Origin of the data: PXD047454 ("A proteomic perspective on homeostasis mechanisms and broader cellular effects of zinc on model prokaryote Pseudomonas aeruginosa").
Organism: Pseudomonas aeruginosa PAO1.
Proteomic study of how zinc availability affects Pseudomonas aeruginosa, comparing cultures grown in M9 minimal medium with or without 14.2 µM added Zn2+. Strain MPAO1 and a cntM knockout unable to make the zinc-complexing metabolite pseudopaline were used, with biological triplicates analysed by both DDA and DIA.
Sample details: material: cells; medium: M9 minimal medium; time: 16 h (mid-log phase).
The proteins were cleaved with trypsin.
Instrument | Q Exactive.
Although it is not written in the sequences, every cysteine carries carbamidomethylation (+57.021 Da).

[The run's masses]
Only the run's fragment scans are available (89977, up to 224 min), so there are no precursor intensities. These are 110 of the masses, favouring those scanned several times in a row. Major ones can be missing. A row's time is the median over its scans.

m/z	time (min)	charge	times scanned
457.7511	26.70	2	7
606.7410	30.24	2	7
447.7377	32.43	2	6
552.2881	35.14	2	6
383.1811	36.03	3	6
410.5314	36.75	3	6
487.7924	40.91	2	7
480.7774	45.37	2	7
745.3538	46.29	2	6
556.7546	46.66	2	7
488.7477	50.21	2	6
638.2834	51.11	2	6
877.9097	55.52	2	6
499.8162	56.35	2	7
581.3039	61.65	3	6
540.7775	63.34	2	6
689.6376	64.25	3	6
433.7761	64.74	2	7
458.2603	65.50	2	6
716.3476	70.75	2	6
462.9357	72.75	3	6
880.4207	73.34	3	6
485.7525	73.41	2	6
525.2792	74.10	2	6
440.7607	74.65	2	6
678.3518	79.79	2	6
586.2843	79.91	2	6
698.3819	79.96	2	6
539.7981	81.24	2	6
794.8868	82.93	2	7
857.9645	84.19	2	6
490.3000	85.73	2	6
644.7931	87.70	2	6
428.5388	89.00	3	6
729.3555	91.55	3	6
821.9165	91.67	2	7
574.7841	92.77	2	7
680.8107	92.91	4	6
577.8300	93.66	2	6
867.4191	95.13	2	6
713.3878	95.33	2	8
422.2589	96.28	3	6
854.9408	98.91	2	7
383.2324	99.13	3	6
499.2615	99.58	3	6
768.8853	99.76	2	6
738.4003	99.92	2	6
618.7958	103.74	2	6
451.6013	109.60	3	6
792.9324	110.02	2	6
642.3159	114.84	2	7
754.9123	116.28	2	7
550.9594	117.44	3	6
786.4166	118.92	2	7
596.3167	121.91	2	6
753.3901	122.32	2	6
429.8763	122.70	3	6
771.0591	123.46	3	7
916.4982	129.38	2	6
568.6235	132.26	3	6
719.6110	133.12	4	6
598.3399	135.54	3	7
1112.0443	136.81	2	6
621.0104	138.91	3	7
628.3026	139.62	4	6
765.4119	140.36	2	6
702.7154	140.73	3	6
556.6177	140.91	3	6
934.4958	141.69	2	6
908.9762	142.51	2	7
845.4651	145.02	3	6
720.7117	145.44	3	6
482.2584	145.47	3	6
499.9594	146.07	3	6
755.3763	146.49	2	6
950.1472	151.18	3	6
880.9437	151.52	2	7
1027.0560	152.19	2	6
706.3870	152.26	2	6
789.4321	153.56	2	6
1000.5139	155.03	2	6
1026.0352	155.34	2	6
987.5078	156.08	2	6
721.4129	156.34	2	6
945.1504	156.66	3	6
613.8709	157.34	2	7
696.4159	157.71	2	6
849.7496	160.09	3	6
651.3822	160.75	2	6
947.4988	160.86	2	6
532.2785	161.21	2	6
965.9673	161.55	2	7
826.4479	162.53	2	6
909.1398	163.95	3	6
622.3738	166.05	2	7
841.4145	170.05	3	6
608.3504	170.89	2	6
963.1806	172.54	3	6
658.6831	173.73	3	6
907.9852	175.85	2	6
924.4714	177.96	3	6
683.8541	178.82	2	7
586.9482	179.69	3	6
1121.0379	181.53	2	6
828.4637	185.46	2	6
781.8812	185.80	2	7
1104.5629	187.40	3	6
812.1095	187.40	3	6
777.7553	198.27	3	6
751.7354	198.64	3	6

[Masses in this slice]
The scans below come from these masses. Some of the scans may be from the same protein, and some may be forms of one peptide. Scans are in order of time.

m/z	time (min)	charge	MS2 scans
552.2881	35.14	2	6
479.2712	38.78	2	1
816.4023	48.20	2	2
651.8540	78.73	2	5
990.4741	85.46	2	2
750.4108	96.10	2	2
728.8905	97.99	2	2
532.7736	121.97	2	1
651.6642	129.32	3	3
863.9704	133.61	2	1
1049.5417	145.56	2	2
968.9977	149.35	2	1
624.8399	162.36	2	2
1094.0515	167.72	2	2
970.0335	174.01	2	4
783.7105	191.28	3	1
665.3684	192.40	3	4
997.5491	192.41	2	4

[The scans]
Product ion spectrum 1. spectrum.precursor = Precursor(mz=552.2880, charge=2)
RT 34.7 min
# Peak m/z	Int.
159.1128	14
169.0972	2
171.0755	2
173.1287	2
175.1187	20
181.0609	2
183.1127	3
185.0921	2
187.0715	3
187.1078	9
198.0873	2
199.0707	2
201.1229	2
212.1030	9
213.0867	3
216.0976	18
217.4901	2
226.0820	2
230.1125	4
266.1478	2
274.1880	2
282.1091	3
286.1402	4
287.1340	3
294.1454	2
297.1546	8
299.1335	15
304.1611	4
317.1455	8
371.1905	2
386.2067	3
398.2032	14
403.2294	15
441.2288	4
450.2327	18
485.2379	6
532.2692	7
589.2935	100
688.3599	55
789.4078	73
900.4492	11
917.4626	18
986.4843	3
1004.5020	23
Assignments:
| m/z | ion |
|---|---|
| 175.1187 | y1 |
| 304.1611 | y2 |
| 403.2294 | y3 |
| 532.2692 | y4 |
| 589.2935 | y5 |
| 688.3599 | y6 |
| 789.4078 | y7 |
| 917.4626 | y8 |
| 1004.5020 | y9 |
| 187.1078 | b2 |
| 287.1340 | y2-NH3 |
| 386.2067 | y3-NH3 |
| 900.4492 | y8-NH3 |
| 450.2327 | y8-H2O 2+ |
| 986.4843 | y9-H2O |
| 169.0972 | b2-H2O |
| 297.1546 | b3-H2O |
| 398.2032 | b4-H2O |
| 159.1128 | a2 |
| 173.1287 | internal-TV-CO |
| 183.1127 | internal-TV-H2O |
| 187.0715 | internal-GE |
| 198.0873 | internal-SQ-H2O |
| 201.1229 | internal-TV |
| 212.1030 | internal-QT-H2O |
| 216.0976 | internal-SQ |
| 230.1125 | internal-QT |
| 286.1402 | internal-VGE |
| 299.1335 | internal-SQT-H2O |
| 317.1455 | internal-SQT |
Best match: VSQTVGEVER
Reliability: high, 99%
From: Probable chemotaxis transducer (PA4520, Q9HVQ2)

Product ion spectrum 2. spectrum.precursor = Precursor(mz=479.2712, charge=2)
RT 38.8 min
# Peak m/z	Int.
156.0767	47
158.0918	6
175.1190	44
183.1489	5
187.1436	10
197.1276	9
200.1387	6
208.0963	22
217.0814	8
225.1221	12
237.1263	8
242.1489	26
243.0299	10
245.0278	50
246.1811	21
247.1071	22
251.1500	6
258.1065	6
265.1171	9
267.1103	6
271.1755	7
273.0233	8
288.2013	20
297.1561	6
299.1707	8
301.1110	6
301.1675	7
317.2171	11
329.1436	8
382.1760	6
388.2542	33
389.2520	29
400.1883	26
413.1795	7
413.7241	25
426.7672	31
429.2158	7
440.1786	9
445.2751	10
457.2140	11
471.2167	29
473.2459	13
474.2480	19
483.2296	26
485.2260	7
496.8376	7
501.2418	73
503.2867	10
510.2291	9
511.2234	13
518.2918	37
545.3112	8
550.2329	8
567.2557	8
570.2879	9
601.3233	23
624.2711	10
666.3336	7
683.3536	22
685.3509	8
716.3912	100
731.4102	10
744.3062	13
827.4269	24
Assignments:
| m/z | ion |
|---|---|
| 246.1811 | y2 |
| 317.2171 | y3 |
| 388.2542 | y4 |
| 716.3912 | y8 |
| 242.1489 | b2 |
| 299.1707 | b3 |
| 570.2879 | b6 |
| 827.4269 | y9-NH3 |
| 413.7241 | y9-H2O 2+ |
| 225.1221 | b2-NH3 |
| 271.1755 | a3 |
| 258.1065 | internal-DAA |
| 329.1436 | internal-GGVD |
Best match: LQGGVDAAVK
Reliability: high, 99%
From: Probable chemotaxis transducer (PA4520, Q9HVQ2)
Probable second peptide in the scan: RENTPPIGGPAGEH (3+), giving y1 156.0767, y4 413.1795, b4 501.2418, y5 510.2291, y7 624.2711

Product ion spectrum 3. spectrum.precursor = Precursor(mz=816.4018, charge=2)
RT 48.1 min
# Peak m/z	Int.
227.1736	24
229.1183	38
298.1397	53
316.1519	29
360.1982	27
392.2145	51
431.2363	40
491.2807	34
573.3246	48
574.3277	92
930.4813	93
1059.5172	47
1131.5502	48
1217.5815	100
Assignments:
| m/z | ion |
|---|---|
| 360.1982 | y3 |
| 431.2363 | y4 |
| 930.4813 | y9 |
| 1059.5172 | y10 |
| 1217.5815 | y12 |
| 229.1183 | b2 |
| 316.1519 | b3 |
| 298.1397 | b3-H2O |
Best match: VESVSAESNQAVAGQR
Reliability: fairly high, 90%
From: Probable chemotaxis transducer (PA4520, Q9HVQ2)

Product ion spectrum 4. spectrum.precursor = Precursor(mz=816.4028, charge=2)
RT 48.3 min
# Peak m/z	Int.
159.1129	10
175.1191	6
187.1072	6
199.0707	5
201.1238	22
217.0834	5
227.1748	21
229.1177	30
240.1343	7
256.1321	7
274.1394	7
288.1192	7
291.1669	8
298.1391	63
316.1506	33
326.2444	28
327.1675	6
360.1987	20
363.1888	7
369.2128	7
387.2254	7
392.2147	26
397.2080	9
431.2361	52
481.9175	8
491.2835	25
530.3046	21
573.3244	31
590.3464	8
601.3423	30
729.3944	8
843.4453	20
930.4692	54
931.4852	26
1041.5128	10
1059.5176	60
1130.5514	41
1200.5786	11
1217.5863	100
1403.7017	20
Same precursor as scan 3 and at about the same time. Recurring here: scan 3's b2, b3, y3, y4, y9, y10 and y12.
Assignments:
| m/z | ion |
|---|---|
| 175.1191 | y1 |
| 360.1987 | y3 |
| 431.2361 | y4 |
| 530.3046 | y5 |
| 601.3423 | y6 |
| 729.3944 | y7 |
| 843.4453 | y8 |
| 930.4692 | y9 |
| 1059.5176 | y10 |
| 1130.5514 | y11 |
| 1217.5863 | y12 |
| 229.1177 | b2 |
| 316.1506 | b3 |
| 1041.5128 | y10-H2O |
| 298.1391 | b3-H2O |
| 397.2080 | b4-H2O |
| 201.1238 | a2 |
| 159.1129 | internal-SV-CO |
| 187.1072 | internal-SV |
| 199.0707 | internal-ES-H2O |
| 217.0834 | internal-ES |
| 274.1394 | internal-SVS |
| 288.1192 | internal-SAE |
Best match: VESVSAESNQAVAGQR
Reliability: high, 99%
From: Probable chemotaxis transducer (PA4520, Q9HVQ2)

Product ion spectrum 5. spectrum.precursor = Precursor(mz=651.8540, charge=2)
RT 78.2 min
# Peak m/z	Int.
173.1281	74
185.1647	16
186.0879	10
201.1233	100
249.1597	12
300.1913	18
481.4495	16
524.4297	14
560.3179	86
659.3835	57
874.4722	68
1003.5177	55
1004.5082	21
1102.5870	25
Assignments:
| m/z | ion |
|---|---|
| 560.3179 | y5 |
| 659.3835 | y6 |
| 874.4722 | y8 |
| 1003.5177 | y9 |
| 1102.5870 | y10 |
| 201.1233 | b2 |
| 300.1913 | b3 |
| 173.1281 | a2 |
Best match: SLVESQVGSIQR
Reliability: fairly high, 90%
From: Probable chemotaxis transducer (PA4520, Q9HVQ2)

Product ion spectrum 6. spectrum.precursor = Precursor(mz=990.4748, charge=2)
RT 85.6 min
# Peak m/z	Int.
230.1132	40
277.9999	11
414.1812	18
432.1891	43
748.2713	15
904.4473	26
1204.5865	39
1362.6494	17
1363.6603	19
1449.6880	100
Assignments:
| m/z | ion |
|---|---|
| 904.4473 | y8 |
| 1204.5865 | y11 |
| 1362.6494 | y13 |
| 1449.6880 | y14 |
| 230.1132 | b3 |
| 432.1891 | b5 |
| 414.1812 | b5-H2O |
| 1363.6603 | y13 isotope |
Best match: SAAMAVSSANSVNQETLSGR
Reliability: fairly high, 90%
From: Probable chemotaxis transducer (PA4520, Q9HVQ2)

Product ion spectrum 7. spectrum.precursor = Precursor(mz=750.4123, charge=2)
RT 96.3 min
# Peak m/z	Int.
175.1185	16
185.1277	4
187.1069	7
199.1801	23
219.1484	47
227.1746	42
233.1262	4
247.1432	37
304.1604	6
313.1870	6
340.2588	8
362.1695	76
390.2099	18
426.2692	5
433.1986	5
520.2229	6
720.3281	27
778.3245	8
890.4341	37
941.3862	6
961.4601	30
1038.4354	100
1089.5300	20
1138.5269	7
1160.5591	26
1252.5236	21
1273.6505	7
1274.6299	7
Assignments:
| m/z | ion |
|---|---|
| 175.1185 | y1 |
| 390.2099 | y3 |
| 720.3281 | y6 |
| 890.4341 | y8 |
| 961.4601 | y9 |
| 1089.5300 | y10 |
| 1160.5591 | y11 |
| 1273.6505 | y12 |
| 227.1746 | b2 |
| 340.2588 | b3 |
| 199.1801 | a2 |
| 185.1277 | internal-IA |
| 313.1870 | internal-IAQ |
| 426.2692 | internal-LIAQ |
Best match: LLIAQAGLSQDSQR
Reliability: high, 99%
From: Probable chemotaxis transducer (PA4520, Q9HVQ2)
Probable second peptide in the scan: FVDVPYETDEER (2+), giving b2 247.1432, y2 304.1604, b3 362.1695, y6 778.3245, y7 941.3862, y8 1038.4354, y10 1252.5236

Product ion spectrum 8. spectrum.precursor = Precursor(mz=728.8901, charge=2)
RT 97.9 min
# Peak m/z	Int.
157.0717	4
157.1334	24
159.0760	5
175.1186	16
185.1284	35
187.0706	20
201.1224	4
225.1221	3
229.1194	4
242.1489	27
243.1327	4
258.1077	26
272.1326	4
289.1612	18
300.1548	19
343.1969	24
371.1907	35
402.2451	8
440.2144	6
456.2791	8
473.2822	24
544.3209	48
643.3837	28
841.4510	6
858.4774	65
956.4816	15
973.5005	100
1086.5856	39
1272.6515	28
Assignments:
| m/z | ion |
|---|---|
| 175.1186 | y1 |
| 289.1612 | y2 |
| 402.2451 | y3 |
| 473.2822 | y4 |
| 544.3209 | y5 |
| 643.3837 | y6 |
| 858.4774 | y8 |
| 973.5005 | y9 |
| 1086.5856 | y10 |
| 1272.6515 | y12 |
| 185.1284 | b2 |
| 242.1489 | b3 |
| 371.1907 | b4 |
| 272.1326 | y2-NH3 |
| 841.4510 | y8-NH3 |
| 956.4816 | y9-NH3 |
| 157.1334 | a2 |
| 343.1969 | a4 |
| 159.0760 | internal-GE-CO |
| 187.0706 | internal-GE |
| 201.1224 | internal-ID-CO |
| 225.1221 | internal-EI-H2O |
| 229.1194 | internal-ID |
| 243.1327 | internal-EI |
| 258.1077 | internal-AGE |
| 300.1548 | internal-GEI |
Best match: LAGEIDQSVAAINR
Reliability: high, 99%
From: Probable chemotaxis transducer (PA4520, Q9HVQ2)

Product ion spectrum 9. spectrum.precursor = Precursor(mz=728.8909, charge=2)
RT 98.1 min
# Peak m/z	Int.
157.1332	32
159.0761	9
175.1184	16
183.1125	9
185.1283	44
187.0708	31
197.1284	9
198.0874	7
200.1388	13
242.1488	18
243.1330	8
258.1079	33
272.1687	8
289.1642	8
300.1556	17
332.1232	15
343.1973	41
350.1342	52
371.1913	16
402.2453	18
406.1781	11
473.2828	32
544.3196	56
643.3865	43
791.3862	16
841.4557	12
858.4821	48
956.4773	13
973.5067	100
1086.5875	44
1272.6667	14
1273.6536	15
Same precursor as scan 8 and at about the same time. Shared peaks include scan 8's y3, y4, y5, y6, y8, y9, y10 and y12.
Assignments:
| m/z | ion |
|---|---|
| 175.1184 | y1 |
| 289.1642 | y2 |
| 402.2453 | y3 |
| 473.2828 | y4 |
| 544.3196 | y5 |
| 643.3865 | y6 |
| 858.4821 | y8 |
| 973.5067 | y9 |
| 1086.5875 | y10 |
| 1272.6667 | y12 |
| 185.1283 | b2 |
| 242.1488 | b3 |
| 371.1913 | b4 |
| 841.4557 | y8-NH3 |
| 956.4773 | y9-NH3 |
| 157.1332 | a2 |
| 343.1973 | a4 |
| 159.0761 | internal-GE-CO |
| 187.0708 | internal-GE |
| 243.1330 | internal-EI |
| 258.1079 | internal-AGE |
| 300.1556 | internal-GEI |
Best match: LAGEIDQSVAAINR
Reliability: high, 99%
From: Probable chemotaxis transducer (PA4520, Q9HVQ2)

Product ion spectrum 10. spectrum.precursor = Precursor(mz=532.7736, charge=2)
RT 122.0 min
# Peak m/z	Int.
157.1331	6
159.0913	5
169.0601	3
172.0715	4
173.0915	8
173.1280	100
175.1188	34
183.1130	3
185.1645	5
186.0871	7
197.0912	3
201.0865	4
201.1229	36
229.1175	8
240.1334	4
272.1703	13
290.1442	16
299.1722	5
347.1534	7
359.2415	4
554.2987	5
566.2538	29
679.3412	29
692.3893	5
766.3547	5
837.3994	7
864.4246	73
Assignments:
| m/z | ion |
|---|---|
| 175.1188 | y1 |
| 290.1442 | y2 |
| 566.2538 | y4 |
| 679.3412 | y5 |
| 864.4246 | y7 |
| 201.1229 | b2 |
| 183.1130 | b2-H2O |
| 240.1334 | b3-H2O |
| 173.1280 | a2 |
| 186.0871 | internal-GQ |
| 299.1722 | internal-LGQ |
Best match: SLGQLFEDR
Reliability: high, 99%
From: Probable chemotaxis transducer (PA4520, Q9HVQ2)

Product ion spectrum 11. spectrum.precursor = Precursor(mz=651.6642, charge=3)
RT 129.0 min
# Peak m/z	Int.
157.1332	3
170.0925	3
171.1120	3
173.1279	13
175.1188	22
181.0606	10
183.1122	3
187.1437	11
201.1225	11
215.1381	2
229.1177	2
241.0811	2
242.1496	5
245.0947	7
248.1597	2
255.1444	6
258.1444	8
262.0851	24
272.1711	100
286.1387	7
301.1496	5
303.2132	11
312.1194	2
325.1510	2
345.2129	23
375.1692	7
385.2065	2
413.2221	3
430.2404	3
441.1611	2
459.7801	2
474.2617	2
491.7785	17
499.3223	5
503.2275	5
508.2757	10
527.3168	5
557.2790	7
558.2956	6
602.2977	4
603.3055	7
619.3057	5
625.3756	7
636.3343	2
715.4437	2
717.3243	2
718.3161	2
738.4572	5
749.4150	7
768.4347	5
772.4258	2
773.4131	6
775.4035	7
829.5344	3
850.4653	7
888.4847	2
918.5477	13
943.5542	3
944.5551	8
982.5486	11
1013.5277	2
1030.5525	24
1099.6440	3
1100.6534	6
Assignments:
| m/z | ion |
|---|---|
| 248.1597 | y2 |
| 345.2129 | y3 |
| 508.2757 | y4 |
| 636.3343 | y5 |
| 749.4150 | y6 |
| 850.4653 | y7 |
| 262.0851 | b2 |
| 375.1692 | b3 |
| 503.2275 | b4 |
| 602.2977 | b5 |
| 717.3243 | b6 |
| 619.3057 | y5-NH3 |
| 603.3055 | b5 isotope |
Best match: NM(+15.99)IQVDLNGTTLQYPTK via the M+1 peak
Reliability: fairly high, 90%
From: Small ribosomal subunit protein uS5 (rpsE, Q9HWF2)

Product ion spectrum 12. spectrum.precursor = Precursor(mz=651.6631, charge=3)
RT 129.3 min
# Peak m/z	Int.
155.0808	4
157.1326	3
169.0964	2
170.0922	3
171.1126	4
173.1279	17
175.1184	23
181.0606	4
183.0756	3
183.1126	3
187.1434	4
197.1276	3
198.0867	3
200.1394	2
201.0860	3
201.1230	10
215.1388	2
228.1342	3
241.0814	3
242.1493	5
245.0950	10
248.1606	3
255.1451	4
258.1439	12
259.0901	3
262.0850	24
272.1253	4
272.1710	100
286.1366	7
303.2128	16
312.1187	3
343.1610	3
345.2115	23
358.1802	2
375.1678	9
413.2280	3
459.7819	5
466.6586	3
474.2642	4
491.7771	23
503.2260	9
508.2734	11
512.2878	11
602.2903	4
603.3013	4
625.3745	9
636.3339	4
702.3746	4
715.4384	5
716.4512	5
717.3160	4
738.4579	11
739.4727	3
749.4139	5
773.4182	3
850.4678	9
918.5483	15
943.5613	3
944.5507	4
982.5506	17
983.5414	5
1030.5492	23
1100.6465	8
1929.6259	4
Assignments:
| m/z | ion |
|---|---|
| 175.1184 | y1 |
| 413.2280 | y3 |
| 512.2878 | y4 |
| 625.3745 | y5 |
| 738.4579 | y6 |
| 982.5506 | y8 |
| 491.7771 | y8 2+ |
| 201.0860 | b2 |
| 918.5483 | y8-CH4SO |
| 183.0756 | b2-H2O |
| 312.1187 | b3-H2O |
Best match: EAEEQDGLVPM(+15.99)ILVTHR
Reliability: fairly high, 90%
From: Homoserine dehydrogenase (hom, P29365)

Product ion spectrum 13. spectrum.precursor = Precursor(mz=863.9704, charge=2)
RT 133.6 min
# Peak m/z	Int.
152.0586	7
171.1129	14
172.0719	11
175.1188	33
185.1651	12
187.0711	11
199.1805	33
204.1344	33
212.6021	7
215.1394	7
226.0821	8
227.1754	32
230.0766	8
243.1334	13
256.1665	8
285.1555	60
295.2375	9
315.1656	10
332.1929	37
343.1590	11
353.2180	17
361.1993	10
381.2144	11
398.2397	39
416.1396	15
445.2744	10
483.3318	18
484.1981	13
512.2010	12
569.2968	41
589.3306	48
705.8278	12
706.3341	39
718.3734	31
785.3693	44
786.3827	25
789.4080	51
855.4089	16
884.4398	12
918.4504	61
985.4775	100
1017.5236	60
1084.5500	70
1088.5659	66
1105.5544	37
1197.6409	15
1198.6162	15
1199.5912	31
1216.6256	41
Assignments:
| m/z | ion |
|---|---|
| 204.1344 | y2 |
| 332.1929 | y3 |
| 445.2744 | y4 |
| 589.3306 | y6 |
| 718.3734 | y7 |
| 789.4080 | y8 |
| 918.4504 | y9 |
| 1017.5236 | y10 |
| 1088.5659 | y11 |
| 1216.6256 | y12 |
| 227.1754 | b2 |
| 398.2397 | b4 |
| 315.1656 | y3-NH3 |
| 1198.6162 | y12-H2O |
| 1199.5912 | y12-NH3 |
| 381.2144 | b4-NH3 |
| 199.1805 | a2 |
| 172.0719 | internal-NG |
| 187.0711 | internal-EG |
| 285.1555 | internal-LNG |
Best match: LLNGLQAVEAEGSLQGK
Reliability: high, 99%
From: Probable chemotaxis transducer (PA4520, Q9HVQ2)
Probable second peptide in the scan: IGENDLVTVSEHAWR (2+), giving b2 171.1129, y1 175.1188, y2 361.1993, y4 569.2968, y6 785.3693, y7 884.4398, y9 1084.5500, y10 1197.6409

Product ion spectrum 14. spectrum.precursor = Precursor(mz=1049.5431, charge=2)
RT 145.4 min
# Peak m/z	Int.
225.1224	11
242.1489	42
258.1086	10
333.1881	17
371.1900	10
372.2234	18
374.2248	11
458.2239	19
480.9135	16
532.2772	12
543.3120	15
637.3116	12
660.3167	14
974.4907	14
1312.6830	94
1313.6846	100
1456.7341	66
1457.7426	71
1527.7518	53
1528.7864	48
Assignments:
| m/z | ion |
|---|---|
| 333.1881 | y3 |
| 532.2772 | y5 |
| 974.4907 | y9 |
| 1312.6830 | y12 |
| 1456.7341 | y14 |
| 1527.7518 | y15 |
| 242.1489 | b2 |
| 371.1900 | b3 |
| 458.2239 | b4 |
| 225.1224 | b2-NH3 |
| 258.1086 | internal-QE |
| 1313.6846 | y12 isotope |
| 1457.7426 | y14 isotope |
Best match: LQESLAGSPQLLEEAAQASR
Reliability: fairly high, 90%
From: Probable chemotaxis transducer (PA4520, Q9HVQ2)

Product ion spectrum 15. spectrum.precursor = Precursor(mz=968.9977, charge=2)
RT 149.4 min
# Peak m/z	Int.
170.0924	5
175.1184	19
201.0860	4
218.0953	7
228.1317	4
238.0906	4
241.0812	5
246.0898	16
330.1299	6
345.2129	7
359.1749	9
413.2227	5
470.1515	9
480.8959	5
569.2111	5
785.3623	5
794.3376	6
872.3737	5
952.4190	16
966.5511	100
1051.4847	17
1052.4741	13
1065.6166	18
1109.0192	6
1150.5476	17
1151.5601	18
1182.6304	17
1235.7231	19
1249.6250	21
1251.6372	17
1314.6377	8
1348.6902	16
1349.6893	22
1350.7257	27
Relative to scan 12, this peptide measures about 15.99 Da lighter. Recurring here: scan 12's b2, y1 and y3. Shifted by that mass: scan 12's y8 to 966.5511.
Assignments:
| m/z | ion |
|---|---|
| 175.1184 | y1 |
| 413.2227 | y3 |
| 966.5511 | y8 |
| 1065.6166 | y9 |
| 1235.7231 | y11 |
| 201.0860 | b2 |
| 330.1299 | b3 |
| 569.2111 | b5-H2O |
Best match: EAEEQDGLVPMILVTHR
Reliability: fairly high, 90%
From: Homoserine dehydrogenase (hom, P29365)
Probable second peptide in the scan: EAGDDVVVVVSAMSGETNR (2+), giving b8 785.3623, y7 794.3376, y10 1051.4847, y11 1150.5476, y13 1348.6902

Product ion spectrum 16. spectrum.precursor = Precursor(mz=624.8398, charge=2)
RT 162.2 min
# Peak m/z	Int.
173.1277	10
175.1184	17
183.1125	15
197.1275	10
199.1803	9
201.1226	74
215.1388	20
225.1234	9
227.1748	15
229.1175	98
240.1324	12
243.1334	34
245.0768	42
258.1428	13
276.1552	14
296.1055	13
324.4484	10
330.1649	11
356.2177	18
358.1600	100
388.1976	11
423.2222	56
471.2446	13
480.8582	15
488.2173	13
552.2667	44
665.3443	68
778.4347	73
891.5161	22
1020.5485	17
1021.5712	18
Assignments:
| m/z | ion |
|---|---|
| 276.1552 | y2 |
| 423.2222 | y3 |
| 552.2667 | y4 |
| 665.3443 | y5 |
| 778.4347 | y6 |
| 891.5161 | y7 |
| 1020.5485 | y8 |
| 229.1175 | b2 |
| 358.1600 | b3 |
| 471.2446 | b4 |
| 258.1428 | y2-H2O |
| 201.1226 | a2 |
| 330.1649 | a3 |
| 199.1803 | internal-LL-CO |
| 215.1388 | internal-EL-CO |
| 225.1234 | internal-EL-H2O |
| 227.1748 | internal-LL |
| 243.1334 | internal-EL |
| 245.0768 | internal-DE |
| 356.2177 | internal-ELL |
Best match: LDELLLEFEK
Reliability: high, 99%
From: Probable chemotaxis transducer (PA4520, Q9HVQ2)

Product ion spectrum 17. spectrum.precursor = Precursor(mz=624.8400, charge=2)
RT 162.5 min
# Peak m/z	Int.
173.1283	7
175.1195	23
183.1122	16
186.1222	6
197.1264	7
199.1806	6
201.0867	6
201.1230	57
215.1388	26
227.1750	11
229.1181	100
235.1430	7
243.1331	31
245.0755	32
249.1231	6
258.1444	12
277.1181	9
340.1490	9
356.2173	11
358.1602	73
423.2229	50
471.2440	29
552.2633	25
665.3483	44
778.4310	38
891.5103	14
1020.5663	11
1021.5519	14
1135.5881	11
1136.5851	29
Same precursor as scan 16 and at about the same time. The peaks in common include that scan's b3, b4, y3, y4, y5, y6, y7 and y8.
Assignments:
| m/z | ion |
|---|---|
| 423.2229 | y3 |
| 552.2633 | y4 |
| 665.3483 | y5 |
| 778.4310 | y6 |
| 891.5103 | y7 |
| 1020.5663 | y8 |
| 1135.5881 | y9 |
| 229.1181 | b2 |
| 358.1602 | b3 |
| 471.2440 | b4 |
| 258.1444 | y2-H2O |
| 340.1490 | b3-H2O |
| 201.1230 | a2 |
| 199.1806 | internal-LL-CO |
| 215.1388 | internal-EL-CO |
| 227.1750 | internal-LL |
| 243.1331 | internal-EL |
| 245.0755 | internal-DE |
| 249.1231 | internal-EF-CO |
| 277.1181 | internal-EF |
| 356.2173 | internal-ELL |
Best match: LDELLLEFEK
Reliability: high, 99%
From: Probable chemotaxis transducer (PA4520, Q9HVQ2)

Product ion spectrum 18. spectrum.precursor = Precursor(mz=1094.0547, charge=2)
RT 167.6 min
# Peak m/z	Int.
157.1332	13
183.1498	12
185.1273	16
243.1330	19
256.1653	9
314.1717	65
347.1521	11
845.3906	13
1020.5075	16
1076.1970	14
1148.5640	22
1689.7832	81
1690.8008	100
Assignments:
| m/z | ion |
|---|---|
| 1020.5075 | y9 |
| 1148.5640 | y11 |
| 243.1330 | b2 |
| 314.1717 | b3 |
| 157.1332 | internal-AL-CO |
| 185.1273 | internal-AL |
| 256.1653 | internal-ALA |
Best match: LEALAPLSEDGAAVAEFEAQR
Reliability: fairly high, 90%
From: Probable chemotaxis transducer (PA4520, Q9HVQ2)

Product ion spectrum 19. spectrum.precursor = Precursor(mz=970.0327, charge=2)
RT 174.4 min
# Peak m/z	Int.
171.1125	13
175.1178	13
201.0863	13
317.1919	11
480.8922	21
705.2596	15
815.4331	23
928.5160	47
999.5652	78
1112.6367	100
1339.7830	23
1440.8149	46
Assignments:
| m/z | ion |
|---|---|
| 175.1178 | y1 |
| 317.1919 | y3 |
| 815.4331 | y8 |
| 928.5160 | y9 |
| 999.5652 | y10 |
| 1112.6367 | y11 |
| 1339.7830 | y13 |
| 1440.8149 | y14 |
| 171.1125 | b2 |
| 201.0863 | internal-AE |
Best match: GIAEQTNLLALNAAIEAAR
Reliability: high, 99%
From: Probable chemotaxis transducer (PA4520, Q9HVQ2)

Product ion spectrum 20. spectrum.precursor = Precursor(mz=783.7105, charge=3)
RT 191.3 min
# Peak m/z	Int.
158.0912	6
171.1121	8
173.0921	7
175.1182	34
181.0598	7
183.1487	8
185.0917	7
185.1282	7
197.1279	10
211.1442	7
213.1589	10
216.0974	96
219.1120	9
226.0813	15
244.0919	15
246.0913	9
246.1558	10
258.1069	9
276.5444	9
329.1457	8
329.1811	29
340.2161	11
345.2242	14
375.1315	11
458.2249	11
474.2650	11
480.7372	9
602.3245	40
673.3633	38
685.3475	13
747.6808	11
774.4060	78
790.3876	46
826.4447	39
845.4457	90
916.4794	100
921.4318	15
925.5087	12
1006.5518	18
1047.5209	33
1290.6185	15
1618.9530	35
Assignments:
| m/z | ion |
|---|---|
| 175.1182 | y1 |
| 246.1558 | y2 |
| 345.2242 | y3 |
| 474.2650 | y4 |
| 602.3245 | y5 |
| 673.3633 | y6 |
| 774.4060 | y7 |
| 845.4457 | y8 |
| 916.4794 | y9 |
| 1047.5209 | y10 |
| 1290.6185 | y12 |
| 216.0974 | b2 |
| 329.1811 | b3 |
| 458.2249 | b4 |
| 685.3475 | b6 |
| 158.0912 | y1-NH3 |
| 171.1121 | internal-VA |
| 173.0921 | internal-AT |
| 244.0919 | internal-N(+0.98)Q |
| 258.1069 | internal-EQ |
| 329.1457 | internal-AQE |
| 375.1315 | internal-MN(+0.98)Q |
Best match: SQIEQVATAMN(+0.98)QMAATAQEVAR
Reliability: medium, 70%
Next best: SQIEQVATAMNQ(+0.98)MAATAQEVAR, very low, 15%
From: Probable chemotaxis transducer (PA4520, Q9HVQ2)

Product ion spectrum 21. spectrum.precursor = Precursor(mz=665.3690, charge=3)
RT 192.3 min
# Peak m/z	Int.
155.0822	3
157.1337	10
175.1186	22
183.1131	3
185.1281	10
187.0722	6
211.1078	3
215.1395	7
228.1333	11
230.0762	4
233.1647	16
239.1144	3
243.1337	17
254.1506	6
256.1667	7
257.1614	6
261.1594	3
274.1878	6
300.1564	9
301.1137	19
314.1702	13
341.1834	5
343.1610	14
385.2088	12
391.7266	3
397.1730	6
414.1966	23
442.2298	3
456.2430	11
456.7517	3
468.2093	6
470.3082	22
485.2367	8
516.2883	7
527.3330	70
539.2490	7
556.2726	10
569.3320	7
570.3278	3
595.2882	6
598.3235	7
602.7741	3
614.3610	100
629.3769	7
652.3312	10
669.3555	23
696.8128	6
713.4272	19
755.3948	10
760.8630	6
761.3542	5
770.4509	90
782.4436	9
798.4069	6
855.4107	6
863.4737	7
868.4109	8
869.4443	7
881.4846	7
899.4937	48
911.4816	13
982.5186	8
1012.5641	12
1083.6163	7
Assignments:
| m/z | ion |
|---|---|
| 175.1186 | y1 |
| 274.1878 | y2 |
| 470.3082 | y4 |
| 527.3330 | y5 |
| 614.3610 | y6 |
| 713.4272 | y7 |
| 770.4509 | y8 |
| 899.4937 | y9 |
| 1083.6163 | y11 |
| 228.1333 | b2 |
| 343.1610 | b3 |
| 414.1966 | b4 |
| 598.3235 | b6 |
| 669.3555 | b7 |
| 782.4436 | b8 |
| 911.4816 | b9 |
| 982.5186 | b10 |
| 257.1614 | y2-NH3 |
| 881.4846 | y9-H2O |
| 211.1078 | b2-NH3 |
| 397.1730 | b4-NH3 |
| 652.3312 | b7-NH3 |
| 570.3278 | a6 |
| 155.0822 | internal-GP |
| 157.1337 | internal-AI-CO |
| 185.1281 | internal-AI |
| 187.0722 | internal-DA |
| 215.1395 | internal-LE-CO |
| 230.0762 | internal-ND |
| 243.1337 | internal-LE |
| 254.1506 | internal-GPV |
| 256.1667 | internal-AIA |
| 300.1564 | internal-DAI |
| 301.1137 | internal-NDA |
| 314.1702 | internal-ALE |
| 341.1834 | internal-VSGP |
| 385.2088 | internal-AALE |
Best match: INDAIAALEALEGVSGPVVR
Reliability: high, 98%
From: Homoserine dehydrogenase (hom, P29365)

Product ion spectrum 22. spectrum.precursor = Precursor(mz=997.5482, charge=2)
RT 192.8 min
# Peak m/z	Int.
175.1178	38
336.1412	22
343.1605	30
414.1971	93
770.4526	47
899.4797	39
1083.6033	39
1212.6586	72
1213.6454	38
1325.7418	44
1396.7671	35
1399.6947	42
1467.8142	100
Same neutral mass as scan 21, at another charge. Recurring here: that scan's b3, b4, y1, y8, y9 and y11.
Assignments:
| m/z | ion |
|---|---|
| 175.1178 | y1 |
| 770.4526 | y8 |
| 899.4797 | y9 |
| 1083.6033 | y11 |
| 1212.6586 | y12 |
| 1325.7418 | y13 |
| 1396.7671 | y14 |
| 1467.8142 | y15 |
| 343.1605 | b3 |
| 414.1971 | b4 |
Best match: INDAIAALEALEGVSGPVVR
Reliability: high, 99%
From: Homoserine dehydrogenase (hom, P29365)

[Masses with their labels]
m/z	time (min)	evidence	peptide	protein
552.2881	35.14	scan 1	VSQTVGEVER	Probable chemotaxis transducer (Q9HVQ2)
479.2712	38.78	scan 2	LQGGVDAAVK	Probable chemotaxis transducer (Q9HVQ2)
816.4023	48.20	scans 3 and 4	VESVSAESNQAVAGQR	Probable chemotaxis transducer (Q9HVQ2)
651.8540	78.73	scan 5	SLVESQVGSIQR	Probable chemotaxis transducer (Q9HVQ2)
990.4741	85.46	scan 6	SAAMAVSSANSVNQETLSGR	Probable chemotaxis transducer (Q9HVQ2)
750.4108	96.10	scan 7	LLIAQAGLSQDSQR	Probable chemotaxis transducer (Q9HVQ2)
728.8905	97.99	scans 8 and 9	LAGEIDQSVAAINR	Probable chemotaxis transducer (Q9HVQ2)
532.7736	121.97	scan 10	SLGQLFEDR	Probable chemotaxis transducer (Q9HVQ2)
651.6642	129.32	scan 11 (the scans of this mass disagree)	NM(+15.99)IQVDLNGTTLQYPTK via the M+1 peak	rpsE
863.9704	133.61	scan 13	LLNGLQAVEAEGSLQGK	Probable chemotaxis transducer (Q9HVQ2)
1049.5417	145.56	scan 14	LQESLAGSPQLLEEAAQASR	Probable chemotaxis transducer (Q9HVQ2)
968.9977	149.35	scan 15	EAEEQDGLVPMILVTHR	hom
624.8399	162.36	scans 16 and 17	LDELLLEFEK	Probable chemotaxis transducer (Q9HVQ2)
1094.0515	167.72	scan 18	LEALAPLSEDGAAVAEFEAQR	Probable chemotaxis transducer (Q9HVQ2)
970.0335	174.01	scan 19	GIAEQTNLLALNAAIEAAR	Probable chemotaxis transducer (Q9HVQ2)
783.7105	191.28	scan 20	SQIEQVATAMN(+0.98)QMAATAQEVAR (uncertain)	Probable chemotaxis transducer (Q9HVQ2)
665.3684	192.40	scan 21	INDAIAALEALEGVSGPVVR	hom
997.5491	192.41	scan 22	INDAIAALEALEGVSGPVVR	hom

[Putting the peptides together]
- Scans 1, 2, 3, 4, 5, 6, 7, 8, 9, 10, 13, 14, 16, 17, 18, 19 and 20: 14 peptides of Probable chemotaxis transducer (PA4520, Q9HVQ2). These scans cover residues 107-127, 130-146, 163-176, 220-229, 238-257, 262-270, 398-407, 412-495, 512-530 and 566-575 of its 673 residues.
- Scans 12, 15, 21 and 22: 2 peptides of Homoserine dehydrogenase (hom, P29365). These scans cover residues 386-402 and 408-427 of its 434 residues.